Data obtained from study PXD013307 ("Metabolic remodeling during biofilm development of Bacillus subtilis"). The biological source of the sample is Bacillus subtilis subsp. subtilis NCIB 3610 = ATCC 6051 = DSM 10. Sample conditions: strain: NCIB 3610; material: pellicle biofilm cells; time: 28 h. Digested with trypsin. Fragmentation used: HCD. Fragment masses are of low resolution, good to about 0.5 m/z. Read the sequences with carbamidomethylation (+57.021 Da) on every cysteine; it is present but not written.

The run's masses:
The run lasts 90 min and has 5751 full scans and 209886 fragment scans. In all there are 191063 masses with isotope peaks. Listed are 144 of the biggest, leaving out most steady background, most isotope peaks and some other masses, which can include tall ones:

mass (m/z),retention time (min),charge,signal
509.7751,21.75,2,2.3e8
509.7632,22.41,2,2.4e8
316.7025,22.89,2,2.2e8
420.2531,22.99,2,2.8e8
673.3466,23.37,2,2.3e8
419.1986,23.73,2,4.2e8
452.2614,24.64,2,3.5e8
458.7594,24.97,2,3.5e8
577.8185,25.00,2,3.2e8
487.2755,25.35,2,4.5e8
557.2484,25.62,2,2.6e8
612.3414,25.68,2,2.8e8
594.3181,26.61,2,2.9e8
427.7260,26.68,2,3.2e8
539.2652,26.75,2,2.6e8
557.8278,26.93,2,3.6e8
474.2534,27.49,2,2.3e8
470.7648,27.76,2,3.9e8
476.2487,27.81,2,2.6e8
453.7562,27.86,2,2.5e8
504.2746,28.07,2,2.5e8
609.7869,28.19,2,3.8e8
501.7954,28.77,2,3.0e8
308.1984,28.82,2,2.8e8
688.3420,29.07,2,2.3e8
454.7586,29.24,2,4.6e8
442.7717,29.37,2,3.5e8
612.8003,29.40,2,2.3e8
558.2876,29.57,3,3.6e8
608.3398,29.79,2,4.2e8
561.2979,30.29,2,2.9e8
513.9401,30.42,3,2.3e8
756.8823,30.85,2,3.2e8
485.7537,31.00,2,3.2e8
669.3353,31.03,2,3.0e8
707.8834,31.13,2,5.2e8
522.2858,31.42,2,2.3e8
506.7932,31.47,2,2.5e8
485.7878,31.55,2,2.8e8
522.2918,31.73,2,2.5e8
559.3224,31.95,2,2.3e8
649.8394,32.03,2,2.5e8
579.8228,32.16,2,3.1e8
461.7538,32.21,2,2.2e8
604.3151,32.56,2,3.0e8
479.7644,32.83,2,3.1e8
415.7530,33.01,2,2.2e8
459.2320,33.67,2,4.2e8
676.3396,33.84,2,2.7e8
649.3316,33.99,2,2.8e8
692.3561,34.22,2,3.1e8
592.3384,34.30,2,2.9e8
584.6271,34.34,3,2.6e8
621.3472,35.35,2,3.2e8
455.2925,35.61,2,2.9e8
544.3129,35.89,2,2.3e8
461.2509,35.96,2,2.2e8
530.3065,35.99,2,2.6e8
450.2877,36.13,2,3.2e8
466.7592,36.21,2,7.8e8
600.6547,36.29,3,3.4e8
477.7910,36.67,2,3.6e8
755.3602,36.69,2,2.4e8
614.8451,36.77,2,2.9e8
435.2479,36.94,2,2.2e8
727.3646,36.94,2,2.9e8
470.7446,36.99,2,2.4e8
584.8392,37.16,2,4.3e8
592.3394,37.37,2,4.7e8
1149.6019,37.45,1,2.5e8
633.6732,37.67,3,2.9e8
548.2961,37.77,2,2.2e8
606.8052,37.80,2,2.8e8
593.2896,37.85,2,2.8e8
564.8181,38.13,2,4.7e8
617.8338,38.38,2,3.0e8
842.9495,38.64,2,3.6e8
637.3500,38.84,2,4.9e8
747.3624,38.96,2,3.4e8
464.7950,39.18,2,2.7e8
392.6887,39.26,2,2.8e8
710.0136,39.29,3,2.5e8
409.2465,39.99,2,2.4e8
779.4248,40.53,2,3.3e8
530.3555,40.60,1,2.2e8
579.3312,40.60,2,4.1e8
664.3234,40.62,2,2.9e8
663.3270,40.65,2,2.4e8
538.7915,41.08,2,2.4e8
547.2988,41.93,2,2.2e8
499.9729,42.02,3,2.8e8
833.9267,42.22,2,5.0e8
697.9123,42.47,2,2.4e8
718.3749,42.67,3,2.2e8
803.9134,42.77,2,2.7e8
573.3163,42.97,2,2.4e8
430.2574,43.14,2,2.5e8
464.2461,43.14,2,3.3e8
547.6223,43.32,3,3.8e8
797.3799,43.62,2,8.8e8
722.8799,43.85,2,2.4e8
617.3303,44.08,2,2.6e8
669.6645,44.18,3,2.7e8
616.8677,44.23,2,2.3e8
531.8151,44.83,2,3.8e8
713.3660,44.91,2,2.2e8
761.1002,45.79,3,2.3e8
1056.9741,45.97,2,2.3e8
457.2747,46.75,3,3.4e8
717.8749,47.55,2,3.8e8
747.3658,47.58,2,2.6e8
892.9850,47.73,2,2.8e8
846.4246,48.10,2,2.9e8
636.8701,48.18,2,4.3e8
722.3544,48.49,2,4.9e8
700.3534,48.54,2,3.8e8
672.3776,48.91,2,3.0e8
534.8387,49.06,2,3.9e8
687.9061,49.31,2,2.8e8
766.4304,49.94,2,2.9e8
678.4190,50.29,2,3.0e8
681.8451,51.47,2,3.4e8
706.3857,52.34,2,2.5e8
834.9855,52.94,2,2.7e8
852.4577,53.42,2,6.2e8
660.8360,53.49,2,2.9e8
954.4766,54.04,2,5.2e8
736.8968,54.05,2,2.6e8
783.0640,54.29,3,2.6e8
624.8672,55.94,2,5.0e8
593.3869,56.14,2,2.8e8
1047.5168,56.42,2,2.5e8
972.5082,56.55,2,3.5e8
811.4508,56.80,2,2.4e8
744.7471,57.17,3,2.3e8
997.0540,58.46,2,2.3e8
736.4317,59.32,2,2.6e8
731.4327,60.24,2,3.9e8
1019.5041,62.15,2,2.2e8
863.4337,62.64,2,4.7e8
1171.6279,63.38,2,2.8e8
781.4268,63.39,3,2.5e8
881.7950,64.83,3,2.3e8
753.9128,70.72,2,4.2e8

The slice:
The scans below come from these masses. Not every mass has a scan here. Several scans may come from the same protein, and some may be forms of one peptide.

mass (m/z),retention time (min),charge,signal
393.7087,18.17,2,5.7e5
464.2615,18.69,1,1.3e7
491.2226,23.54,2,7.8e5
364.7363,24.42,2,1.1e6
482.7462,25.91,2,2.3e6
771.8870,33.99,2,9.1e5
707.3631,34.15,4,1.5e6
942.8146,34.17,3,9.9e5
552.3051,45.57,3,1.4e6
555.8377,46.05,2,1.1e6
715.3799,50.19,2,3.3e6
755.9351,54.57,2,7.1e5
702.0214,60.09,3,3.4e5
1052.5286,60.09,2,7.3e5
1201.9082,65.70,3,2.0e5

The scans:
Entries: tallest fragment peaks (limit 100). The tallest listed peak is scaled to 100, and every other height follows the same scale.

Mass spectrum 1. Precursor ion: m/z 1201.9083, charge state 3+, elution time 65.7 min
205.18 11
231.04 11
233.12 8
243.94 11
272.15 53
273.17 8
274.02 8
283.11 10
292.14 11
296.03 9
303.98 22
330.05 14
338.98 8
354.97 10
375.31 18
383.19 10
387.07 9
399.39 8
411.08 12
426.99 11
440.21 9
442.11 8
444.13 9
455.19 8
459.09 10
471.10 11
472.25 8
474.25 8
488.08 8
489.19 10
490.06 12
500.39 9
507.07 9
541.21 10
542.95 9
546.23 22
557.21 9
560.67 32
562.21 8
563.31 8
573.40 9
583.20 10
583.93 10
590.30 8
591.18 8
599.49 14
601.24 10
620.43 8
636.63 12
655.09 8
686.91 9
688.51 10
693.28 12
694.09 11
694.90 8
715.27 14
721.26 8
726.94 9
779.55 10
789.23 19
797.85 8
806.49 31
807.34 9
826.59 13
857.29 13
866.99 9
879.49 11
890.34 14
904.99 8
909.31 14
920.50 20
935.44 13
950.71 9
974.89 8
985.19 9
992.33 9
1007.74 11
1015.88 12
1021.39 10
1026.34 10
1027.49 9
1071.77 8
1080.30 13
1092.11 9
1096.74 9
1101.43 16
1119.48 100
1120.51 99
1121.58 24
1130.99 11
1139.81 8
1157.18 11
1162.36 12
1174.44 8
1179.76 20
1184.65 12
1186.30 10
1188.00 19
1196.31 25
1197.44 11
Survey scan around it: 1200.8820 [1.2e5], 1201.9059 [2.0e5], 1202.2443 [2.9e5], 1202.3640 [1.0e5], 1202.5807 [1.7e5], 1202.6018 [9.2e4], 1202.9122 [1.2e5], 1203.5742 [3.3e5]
Fragment ions: 546.23 -> y4+; 693.28 -> y5+ +F; 806.49 -> y6+ +I; 935.44 -> y7+ +E; 1119.48 -> y9+ +PS; 560.67 -> y9++; 797.85 -> y20+++; 292.14 -> b3+ +FGS; 507.07 -> b5+ +TN; 1186.30 -> b21++; 274.02 -> b3-H2O+; 489.19 -> b5-H2O+; 807.34 -> y6+ 13C
Peptide call: FGSTNEMGIFEMREEGLTEVLNPSEIFLEER (0.99)

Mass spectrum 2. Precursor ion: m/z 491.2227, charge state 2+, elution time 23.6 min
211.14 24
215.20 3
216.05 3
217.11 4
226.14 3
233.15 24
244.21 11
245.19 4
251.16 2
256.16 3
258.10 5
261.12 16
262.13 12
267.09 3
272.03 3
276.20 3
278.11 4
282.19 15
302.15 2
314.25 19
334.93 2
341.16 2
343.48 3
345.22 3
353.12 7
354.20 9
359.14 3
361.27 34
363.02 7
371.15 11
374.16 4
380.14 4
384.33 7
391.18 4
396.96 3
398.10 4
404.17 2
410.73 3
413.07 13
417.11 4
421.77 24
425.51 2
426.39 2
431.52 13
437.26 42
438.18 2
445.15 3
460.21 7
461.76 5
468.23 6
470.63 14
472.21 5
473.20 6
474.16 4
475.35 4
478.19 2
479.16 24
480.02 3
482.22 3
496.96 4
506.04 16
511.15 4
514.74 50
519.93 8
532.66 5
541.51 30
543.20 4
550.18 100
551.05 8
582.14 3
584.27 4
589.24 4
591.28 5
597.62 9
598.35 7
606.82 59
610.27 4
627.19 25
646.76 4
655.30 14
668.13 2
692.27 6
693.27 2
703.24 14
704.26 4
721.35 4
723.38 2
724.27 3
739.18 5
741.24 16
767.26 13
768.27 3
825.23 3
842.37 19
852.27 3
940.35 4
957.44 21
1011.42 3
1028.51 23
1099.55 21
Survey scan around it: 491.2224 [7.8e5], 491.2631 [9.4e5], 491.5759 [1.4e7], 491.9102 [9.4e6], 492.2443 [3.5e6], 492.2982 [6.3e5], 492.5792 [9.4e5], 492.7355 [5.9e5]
Fragment ions: 278.11 -> y2+ +MK; 692.27 -> y6+; 272.03 -> b2-H2O+; 261.12 -> y2-NH3+ or y4++; 693.27 -> y6+ 13C
Peptide call: ECTAELMK (0.90)

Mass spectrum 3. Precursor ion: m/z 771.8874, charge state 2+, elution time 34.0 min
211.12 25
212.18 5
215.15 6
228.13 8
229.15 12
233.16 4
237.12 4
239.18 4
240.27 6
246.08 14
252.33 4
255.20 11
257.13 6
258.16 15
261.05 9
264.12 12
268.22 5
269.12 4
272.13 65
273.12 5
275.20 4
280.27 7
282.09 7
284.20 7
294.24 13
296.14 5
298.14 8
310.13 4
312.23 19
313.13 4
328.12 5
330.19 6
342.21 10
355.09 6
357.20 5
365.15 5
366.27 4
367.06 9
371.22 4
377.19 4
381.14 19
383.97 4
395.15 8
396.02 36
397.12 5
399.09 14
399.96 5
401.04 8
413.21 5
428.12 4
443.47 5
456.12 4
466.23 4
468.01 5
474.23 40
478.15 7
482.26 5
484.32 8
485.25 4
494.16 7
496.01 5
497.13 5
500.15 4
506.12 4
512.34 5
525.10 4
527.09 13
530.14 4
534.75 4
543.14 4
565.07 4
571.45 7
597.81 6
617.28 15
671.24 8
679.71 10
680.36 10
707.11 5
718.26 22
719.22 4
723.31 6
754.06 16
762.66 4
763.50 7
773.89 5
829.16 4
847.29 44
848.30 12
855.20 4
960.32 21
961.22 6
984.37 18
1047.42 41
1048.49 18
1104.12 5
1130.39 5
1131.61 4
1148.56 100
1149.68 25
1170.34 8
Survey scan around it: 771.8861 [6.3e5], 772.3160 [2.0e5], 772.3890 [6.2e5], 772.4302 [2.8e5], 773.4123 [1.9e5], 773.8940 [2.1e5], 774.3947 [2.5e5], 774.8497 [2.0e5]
Fragment ions: 272.13 -> y2+ +PR; 401.04 -> y3+ +E; 530.14 -> y4+ +E; 617.28 -> y5+ +S; 718.26 -> y6+ +T; 847.29 -> y7+ +E; 960.32 -> y8+ +I; 1047.42 -> y9+ +S; 1148.56 -> y10+ +T; 679.71 -> y12++ +PI; 282.09 -> b3+ +PSP; 395.15 -> b4+ +I; 264.12 -> b3-H2O+; 377.19 -> b4-H2O+; 478.15 -> b5-H2O+; 719.22 -> y6+ 13C; 848.30 -> y7+ 13C; 961.22 -> y8+ 13C; 1048.49 -> y9+ 13C; 1149.68 -> y10+ 13C
Peptide call: PSPITSIETSEEPR (0.99)

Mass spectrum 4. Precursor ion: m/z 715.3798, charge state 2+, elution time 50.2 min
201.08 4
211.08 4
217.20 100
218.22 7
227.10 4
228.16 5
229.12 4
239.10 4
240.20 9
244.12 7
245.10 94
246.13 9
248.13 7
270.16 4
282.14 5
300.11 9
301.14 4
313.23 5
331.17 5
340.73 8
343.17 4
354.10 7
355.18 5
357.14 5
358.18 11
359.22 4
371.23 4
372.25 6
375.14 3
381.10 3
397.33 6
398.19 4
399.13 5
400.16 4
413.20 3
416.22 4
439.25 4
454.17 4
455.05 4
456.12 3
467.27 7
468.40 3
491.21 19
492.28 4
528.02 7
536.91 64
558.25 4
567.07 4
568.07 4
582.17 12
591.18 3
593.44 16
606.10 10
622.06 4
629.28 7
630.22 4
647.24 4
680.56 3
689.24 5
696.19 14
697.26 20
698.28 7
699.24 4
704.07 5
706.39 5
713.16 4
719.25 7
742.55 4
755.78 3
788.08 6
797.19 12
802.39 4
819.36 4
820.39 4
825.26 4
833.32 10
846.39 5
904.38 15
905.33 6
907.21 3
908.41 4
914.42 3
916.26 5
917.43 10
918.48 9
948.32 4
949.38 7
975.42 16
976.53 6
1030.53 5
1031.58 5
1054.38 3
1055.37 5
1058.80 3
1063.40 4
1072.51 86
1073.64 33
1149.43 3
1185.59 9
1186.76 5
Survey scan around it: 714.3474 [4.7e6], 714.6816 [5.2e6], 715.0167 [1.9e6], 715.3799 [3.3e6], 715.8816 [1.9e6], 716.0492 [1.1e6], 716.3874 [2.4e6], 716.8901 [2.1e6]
Fragment ions: 248.13 -> y2+ +TK; 491.21 -> y4+ +GW; 606.10 -> y5+ +D; 719.25 -> y6+ +L; 833.32 -> y7+ +N; 904.38 -> y8+ +A; 975.42 -> y9+ +A; 1072.51 -> y10+ +P; 536.91 -> y10++; 1185.59 -> y11+ +I; 593.44 -> y11++; 245.10 -> b2+ +MI; 358.18 -> b3+ +I; 416.22 -> y3-H2O+; 227.10 -> b2-H2O+; 217.20 -> a2+; 492.28 -> y4+ 13C; 905.33 -> y8+ 13C; 976.53 -> y9+ 13C; 1073.64 -> y10+ 13C; 1186.76 -> y11+ 13C
Peptide call: MIIPAANLDGWTK (0.99)

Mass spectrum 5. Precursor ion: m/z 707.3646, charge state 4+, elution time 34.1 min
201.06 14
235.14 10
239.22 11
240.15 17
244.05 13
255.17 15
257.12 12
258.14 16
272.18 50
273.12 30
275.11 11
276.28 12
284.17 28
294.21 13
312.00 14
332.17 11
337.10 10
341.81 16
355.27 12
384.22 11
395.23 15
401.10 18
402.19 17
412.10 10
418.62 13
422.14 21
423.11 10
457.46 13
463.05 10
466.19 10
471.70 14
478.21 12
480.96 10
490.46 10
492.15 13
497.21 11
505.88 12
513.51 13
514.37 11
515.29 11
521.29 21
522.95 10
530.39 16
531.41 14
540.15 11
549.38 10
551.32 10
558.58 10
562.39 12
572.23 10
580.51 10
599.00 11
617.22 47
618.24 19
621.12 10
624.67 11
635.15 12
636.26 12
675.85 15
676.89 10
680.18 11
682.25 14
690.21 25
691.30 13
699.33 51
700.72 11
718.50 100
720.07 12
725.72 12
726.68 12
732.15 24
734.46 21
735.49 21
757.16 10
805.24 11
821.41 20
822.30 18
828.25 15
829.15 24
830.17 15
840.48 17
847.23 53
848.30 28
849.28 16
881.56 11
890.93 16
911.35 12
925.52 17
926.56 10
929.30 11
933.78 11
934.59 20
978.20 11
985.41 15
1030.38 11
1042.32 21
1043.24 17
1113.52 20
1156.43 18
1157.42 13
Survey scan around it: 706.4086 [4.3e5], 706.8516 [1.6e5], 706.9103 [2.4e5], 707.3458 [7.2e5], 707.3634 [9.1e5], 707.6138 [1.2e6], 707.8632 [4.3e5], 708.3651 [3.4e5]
Relative to scan 3, this peptide measures about 1283.67 Da heavier. The peaks in common include that scan's y2+, y3+, y5+, y6+ and y7+.
Fragment ions: 272.18 -> y2+ +PR; 401.10 -> y3+ +E; 617.22 -> y5+ +SE; 718.50 -> y6+ +T; 847.23 -> y7+ +E; 1113.52 -> y20++; 828.25 -> b8+; 929.30 -> b9+ +T; 1156.43 -> b11+ +VQ; 911.35 -> b9-H2O+; 682.25 -> b7-H2O+ or b13-H2O++; 618.24 -> y5+ 13C; 848.30 -> y7+ 13C; 1157.42 -> b11+ 13C
Peptide call: AAFSHSVQTVQKPSPITSIETSEEPR (0.99)

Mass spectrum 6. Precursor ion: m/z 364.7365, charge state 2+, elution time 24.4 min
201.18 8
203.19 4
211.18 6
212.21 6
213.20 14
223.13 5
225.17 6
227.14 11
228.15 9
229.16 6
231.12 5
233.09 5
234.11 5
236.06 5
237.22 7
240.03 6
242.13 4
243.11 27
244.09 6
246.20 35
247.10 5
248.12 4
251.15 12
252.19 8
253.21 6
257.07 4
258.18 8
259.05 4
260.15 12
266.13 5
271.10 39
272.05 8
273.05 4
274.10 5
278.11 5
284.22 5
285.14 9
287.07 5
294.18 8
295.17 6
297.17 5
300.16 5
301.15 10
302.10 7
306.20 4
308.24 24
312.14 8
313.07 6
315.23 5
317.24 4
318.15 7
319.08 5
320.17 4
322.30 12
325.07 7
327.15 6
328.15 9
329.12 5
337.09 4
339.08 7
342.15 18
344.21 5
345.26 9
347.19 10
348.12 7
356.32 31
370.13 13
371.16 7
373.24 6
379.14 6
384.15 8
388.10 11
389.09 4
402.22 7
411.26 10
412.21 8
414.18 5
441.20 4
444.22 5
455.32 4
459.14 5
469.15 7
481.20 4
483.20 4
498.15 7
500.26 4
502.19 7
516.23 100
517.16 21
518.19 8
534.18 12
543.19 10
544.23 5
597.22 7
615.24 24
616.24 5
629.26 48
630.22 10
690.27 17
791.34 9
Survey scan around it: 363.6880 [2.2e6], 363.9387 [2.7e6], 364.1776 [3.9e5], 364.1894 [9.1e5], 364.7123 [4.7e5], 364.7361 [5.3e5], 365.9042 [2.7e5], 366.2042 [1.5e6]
Fragment ions: 246.20 -> y2+ +VK; 345.26 -> y3+ +V; 402.22 -> y4+ +G; 516.23 -> y6+ +GG; 629.26 -> y7+ +L; 213.20 -> b2+ +VL; 384.15 -> b5+ +GGG; 483.20 -> b6+ +V; 328.15 -> y3-NH3+; 242.13 -> a3+; 517.16 -> y6+ 13C; 630.22 -> y7+ 13C
Peptide call: VLGGGVVK (0.80)

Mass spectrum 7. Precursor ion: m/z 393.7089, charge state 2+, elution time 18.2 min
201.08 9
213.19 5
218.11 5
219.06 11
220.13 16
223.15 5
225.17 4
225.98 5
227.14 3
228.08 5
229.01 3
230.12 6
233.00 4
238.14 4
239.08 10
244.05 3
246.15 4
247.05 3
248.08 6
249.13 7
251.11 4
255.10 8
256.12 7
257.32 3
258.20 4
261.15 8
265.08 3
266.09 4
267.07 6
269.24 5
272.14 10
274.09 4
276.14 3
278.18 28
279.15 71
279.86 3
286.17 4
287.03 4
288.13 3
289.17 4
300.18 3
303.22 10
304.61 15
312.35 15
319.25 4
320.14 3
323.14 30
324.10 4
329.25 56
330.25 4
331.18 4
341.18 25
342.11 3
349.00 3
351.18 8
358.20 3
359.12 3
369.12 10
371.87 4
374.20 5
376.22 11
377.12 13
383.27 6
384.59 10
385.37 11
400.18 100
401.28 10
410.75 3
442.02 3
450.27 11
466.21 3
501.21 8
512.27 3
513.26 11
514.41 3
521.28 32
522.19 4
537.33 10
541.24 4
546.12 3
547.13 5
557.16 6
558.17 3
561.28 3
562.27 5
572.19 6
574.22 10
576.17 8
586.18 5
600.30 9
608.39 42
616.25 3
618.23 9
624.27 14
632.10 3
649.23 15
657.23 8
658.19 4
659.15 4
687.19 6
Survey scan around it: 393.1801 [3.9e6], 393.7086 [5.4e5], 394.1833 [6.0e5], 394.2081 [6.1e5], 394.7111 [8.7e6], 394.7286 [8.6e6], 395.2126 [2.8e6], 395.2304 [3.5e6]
Fragment ions: 272.14 -> y2+ +PR; 329.25 -> y3+ +G; 400.18 -> y4+ +A; 513.26 -> y5+ +I; 600.30 -> y6+ +S; 274.09 -> b3+ +EGS; 369.12 -> b4-H2O+; 384.59 -> p-H2O++; 401.28 -> y4+ 13C; 514.41 -> y5+ 13C
Peptide call: EGSIAGPR (0.80)

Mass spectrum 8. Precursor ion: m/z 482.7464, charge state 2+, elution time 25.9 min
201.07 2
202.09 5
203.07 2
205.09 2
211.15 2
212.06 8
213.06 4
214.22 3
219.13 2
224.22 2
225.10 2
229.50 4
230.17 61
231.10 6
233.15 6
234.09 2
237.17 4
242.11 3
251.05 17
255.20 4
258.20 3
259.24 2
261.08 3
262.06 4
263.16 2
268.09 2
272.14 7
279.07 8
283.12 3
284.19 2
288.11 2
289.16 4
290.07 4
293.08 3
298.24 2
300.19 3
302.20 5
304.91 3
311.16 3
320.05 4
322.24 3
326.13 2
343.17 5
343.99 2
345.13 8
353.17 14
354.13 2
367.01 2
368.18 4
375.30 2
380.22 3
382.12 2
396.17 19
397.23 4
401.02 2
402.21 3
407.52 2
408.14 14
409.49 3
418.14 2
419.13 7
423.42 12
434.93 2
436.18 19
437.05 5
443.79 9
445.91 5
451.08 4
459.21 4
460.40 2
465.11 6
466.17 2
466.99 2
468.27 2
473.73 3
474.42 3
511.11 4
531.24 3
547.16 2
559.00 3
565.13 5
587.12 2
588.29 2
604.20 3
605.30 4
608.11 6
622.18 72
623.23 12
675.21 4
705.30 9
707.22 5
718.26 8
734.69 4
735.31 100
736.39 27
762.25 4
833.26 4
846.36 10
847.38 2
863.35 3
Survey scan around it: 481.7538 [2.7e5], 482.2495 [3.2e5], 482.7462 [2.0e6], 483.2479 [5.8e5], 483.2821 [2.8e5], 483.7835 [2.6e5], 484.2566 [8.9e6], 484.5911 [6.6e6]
Fragment ions: 289.16 -> y2+ +NR; 436.18 -> y3+ +F; 565.13 -> y4+ +E; 622.18 -> y5+ +G; 735.31 -> y6+ +L; 863.35 -> y7+ +Q; 230.17 -> b2+ +TQ; 343.17 -> b3+ +L; 547.16 -> y4-H2O+; 604.20 -> y5-H2O+; 846.36 -> y7-NH3+; 423.42 -> y7-H2O++; 212.06 -> b2-H2O+; 202.09 -> a2+; 437.05 -> y3+ 13C; 623.23 -> y5+ 13C; 736.39 -> y6+ 13C; 847.38 -> y7-NH3+ 13C
Peptide call: TQLGEFNR (0.99)

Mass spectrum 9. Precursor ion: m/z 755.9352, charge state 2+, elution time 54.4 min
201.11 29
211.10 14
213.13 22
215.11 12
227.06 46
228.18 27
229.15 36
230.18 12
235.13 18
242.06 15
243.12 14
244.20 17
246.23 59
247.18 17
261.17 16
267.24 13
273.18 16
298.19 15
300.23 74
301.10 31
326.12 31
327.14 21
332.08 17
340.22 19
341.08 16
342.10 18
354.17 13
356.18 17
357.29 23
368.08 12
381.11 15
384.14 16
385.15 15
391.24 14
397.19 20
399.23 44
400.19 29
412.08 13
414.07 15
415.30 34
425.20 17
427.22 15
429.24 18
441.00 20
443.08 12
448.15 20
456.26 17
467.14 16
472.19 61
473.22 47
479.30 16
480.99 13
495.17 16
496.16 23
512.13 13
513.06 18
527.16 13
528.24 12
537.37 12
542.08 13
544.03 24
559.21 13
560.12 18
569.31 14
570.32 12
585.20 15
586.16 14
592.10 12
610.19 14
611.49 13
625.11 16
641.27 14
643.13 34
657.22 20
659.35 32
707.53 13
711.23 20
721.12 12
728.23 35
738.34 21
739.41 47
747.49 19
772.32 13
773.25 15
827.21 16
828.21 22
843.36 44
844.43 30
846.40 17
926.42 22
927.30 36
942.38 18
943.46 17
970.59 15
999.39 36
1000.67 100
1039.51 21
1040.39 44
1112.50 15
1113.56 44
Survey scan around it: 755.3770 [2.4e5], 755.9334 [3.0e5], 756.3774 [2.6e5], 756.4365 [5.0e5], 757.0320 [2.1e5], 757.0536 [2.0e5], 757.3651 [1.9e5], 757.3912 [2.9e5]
Fragment ions: 559.21 -> y5+; 772.32 -> y7+ +NV; 843.36 -> y8+ +A; 942.38 -> y9+ +V; 472.19 -> y9++; 999.39 -> y10+ +G; 1112.50 -> y11+ +I; 300.23 -> b3+ +GIE; 399.23 -> b4+ +V; 512.13 -> b5+ +I; 569.31 -> b6+ +G; 739.41 -> b8+ +VA; 381.11 -> b4-H2O+; 844.43 -> y8+ 13C
Peptide call: GIEVIGVANVAEALR (0.98)

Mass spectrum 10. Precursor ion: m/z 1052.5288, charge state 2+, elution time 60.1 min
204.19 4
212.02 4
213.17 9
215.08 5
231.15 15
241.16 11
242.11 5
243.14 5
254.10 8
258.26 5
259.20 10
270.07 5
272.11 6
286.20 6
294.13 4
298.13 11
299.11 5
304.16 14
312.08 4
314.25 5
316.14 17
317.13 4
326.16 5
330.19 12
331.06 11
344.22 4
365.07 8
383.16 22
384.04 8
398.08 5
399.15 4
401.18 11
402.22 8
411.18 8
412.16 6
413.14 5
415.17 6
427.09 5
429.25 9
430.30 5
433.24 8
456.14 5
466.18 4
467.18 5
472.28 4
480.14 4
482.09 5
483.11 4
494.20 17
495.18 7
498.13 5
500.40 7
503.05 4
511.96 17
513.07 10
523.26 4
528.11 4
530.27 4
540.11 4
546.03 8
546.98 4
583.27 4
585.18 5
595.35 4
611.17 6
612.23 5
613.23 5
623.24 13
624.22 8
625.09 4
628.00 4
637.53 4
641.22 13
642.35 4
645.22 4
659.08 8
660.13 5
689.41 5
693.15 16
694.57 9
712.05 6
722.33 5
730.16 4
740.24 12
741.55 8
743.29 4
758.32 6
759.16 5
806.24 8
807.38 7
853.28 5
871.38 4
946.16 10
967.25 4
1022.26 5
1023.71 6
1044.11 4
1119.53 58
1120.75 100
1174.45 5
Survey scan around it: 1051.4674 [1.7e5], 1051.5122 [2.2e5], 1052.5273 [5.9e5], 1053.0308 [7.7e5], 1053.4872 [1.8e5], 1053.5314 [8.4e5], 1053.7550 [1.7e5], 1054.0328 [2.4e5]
Compared with scan 1, this peptide measures about 1499.66 Da lighter. Recurring here: scan 1's y5+, y6+ and y9+.
Fragment ions: 304.16 -> y2+ +ER; 433.24 -> y3+ +E; 693.15 -> y5+ +FL; 806.24 -> y6+ +I; 1119.53 -> y9+ +PSE; 259.20 -> b2+ +EE; 316.14 -> b3+ +G; 429.25 -> b4+ +L; 530.27 -> b5+ +T; 758.32 -> b7+ +EV; 871.38 -> b8+ +L; 286.20 -> y2-H2O+; 415.17 -> y3-H2O+; 241.16 -> b2-H2O+; 298.13 -> b3-H2O+; 411.18 -> b4-H2O+; 641.22 -> b6-H2O+; 740.24 -> b7-H2O+; 231.15 -> a2+; 401.18 -> a4+; 642.35 -> b6-H2O+ 13C
Peptide call: EEGLTEVLNPSEIFLEER (0.99)

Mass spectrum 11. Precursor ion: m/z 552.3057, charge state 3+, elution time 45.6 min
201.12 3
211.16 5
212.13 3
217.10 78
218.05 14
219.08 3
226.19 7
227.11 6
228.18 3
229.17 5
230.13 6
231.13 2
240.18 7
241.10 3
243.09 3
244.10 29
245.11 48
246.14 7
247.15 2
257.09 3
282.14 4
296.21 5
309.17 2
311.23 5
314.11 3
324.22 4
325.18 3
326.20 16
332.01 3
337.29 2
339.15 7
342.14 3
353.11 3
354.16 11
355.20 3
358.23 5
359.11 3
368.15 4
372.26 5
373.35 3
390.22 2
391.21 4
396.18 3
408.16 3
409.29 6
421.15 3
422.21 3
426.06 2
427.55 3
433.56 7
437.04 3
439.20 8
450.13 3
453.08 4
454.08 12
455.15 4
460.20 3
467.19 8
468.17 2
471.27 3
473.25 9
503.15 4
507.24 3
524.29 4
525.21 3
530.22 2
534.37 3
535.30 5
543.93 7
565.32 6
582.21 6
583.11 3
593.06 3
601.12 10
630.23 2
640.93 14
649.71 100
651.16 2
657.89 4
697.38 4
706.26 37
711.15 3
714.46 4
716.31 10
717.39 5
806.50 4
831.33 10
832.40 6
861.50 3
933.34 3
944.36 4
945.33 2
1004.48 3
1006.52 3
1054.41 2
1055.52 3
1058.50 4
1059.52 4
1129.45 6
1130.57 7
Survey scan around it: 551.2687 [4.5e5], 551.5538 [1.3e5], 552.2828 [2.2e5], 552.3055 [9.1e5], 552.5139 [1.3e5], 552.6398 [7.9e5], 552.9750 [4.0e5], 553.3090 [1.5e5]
Relative to scan 4, the neutral mass is about 225.15 Da heavier. The peaks in common include scan 4's b2+ and b3+. Shifted by that mass: scan 4's y2+ to 473.25 (y4+ here), y4+ to 716.31 (y6+ here), y5+ to 831.33 (y7+ here), y6+ to 944.36 (y8+ here), y7+ to 1058.50 (y9+ here).
Fragment ions: 244.10 -> y2+ +PK; 372.26 -> y3+ +K; 473.25 -> y4+ +T; 716.31 -> y6+ +GW; 831.33 -> y7+ +D; 944.36 -> y8+ +L; 1058.50 -> y9+ +N; 1129.45 -> y10+ +A; 601.12 -> y11++ +A; 649.71 -> y12++ +P; 245.11 -> b2+ +MI; 358.23 -> b3+ +I; 354.16 -> y3-H2O+; 217.10 -> a2+; 706.26 -> b13++ or y13++; 717.39 -> y6+ 13C; 832.40 -> y7+ 13C; 945.33 -> y8+ 13C
Peptide call: MIIPAANLDGWTKPK (0.99)

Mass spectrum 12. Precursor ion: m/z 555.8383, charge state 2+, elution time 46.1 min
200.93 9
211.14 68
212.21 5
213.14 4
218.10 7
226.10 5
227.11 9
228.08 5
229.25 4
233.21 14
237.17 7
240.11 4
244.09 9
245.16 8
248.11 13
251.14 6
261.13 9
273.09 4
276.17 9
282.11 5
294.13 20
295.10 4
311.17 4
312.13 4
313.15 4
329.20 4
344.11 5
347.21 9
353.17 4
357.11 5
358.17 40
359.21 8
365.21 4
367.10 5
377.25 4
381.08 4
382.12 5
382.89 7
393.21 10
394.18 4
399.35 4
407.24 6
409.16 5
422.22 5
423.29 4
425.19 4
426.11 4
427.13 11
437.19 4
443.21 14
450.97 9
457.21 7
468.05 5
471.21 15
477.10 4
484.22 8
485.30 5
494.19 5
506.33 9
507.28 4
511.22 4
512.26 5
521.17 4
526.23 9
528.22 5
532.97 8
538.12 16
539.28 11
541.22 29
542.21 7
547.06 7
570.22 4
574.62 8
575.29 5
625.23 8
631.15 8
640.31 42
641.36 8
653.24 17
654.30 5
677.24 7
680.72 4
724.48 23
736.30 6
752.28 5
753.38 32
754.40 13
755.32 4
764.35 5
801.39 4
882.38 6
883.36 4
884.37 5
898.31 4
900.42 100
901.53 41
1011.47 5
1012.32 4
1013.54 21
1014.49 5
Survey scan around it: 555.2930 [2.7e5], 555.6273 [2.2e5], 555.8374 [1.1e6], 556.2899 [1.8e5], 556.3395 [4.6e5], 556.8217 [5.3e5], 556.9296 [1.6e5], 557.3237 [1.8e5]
Fragment ions: 248.11 -> y2+ +TK; 347.21 -> y3+ +V; 484.22 -> y4+ +H; 541.22 -> y5+ +G; 640.31 -> y6+ +V; 753.38 -> y7+ +I; 900.42 -> y8+ +F; 450.97 -> y8++; 1013.54 -> y9+ +I; 211.14 -> b2+ +PI; 358.17 -> b3+ +F; 471.21 -> b4+ +I; 570.22 -> b5+ +V; 764.35 -> b7+ +GH; 329.20 -> y3-H2O+; 443.21 -> a4+; 359.21 -> b3+ 13C; 542.21 -> y5+ 13C; 641.36 -> y6+ 13C; 754.40 -> y7+ 13C; 901.53 -> y8+ 13C; 1014.49 -> y9+ 13C
Peptide call: PIFIVGHVTK (0.99)

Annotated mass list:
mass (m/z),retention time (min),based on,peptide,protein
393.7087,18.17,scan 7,EGSIAGPR (uncertain),"radA, if the peptide is right"
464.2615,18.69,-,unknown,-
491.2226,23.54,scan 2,ECTAELMK,radA
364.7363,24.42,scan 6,VLGGGVVK (uncertain),"radA, if the peptide is right"
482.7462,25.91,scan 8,TQLGEFNR,radA
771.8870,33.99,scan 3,PSPITSIETSEEPR,radA
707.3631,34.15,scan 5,AAFSHSVQTVQKPSPITSIETSEEPR,radA
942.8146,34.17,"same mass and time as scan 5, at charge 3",AAFSHSVQTVQKPSPITSIETSEEPR,radA
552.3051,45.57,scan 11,MIIPAANLDGWTKPK,radA
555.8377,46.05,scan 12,PIFIVGHVTK,radA
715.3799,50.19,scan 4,MIIPAANLDGWTK,radA
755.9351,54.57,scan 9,GIEVIGVANVAEALR,radA
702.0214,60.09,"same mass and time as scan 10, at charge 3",EEGLTEVLNPSEIFLEER,radA
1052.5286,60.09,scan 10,EEGLTEVLNPSEIFLEER,radA
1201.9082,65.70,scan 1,FGSTNEMGIFEMREEGLTEVLNPSEIFLEER,radA

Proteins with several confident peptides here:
- Scans 1, 2, 3, 4, 5, 8, 9, 10, 11 and 12: 10 peptides of DNA repair protein RadA (radA, P37572). These scans cover residues 47-72, 75-82, 196-203, 211-220, 258-288 and 424-453 of its 458 residues. Scans 6 and 7 may belong here too.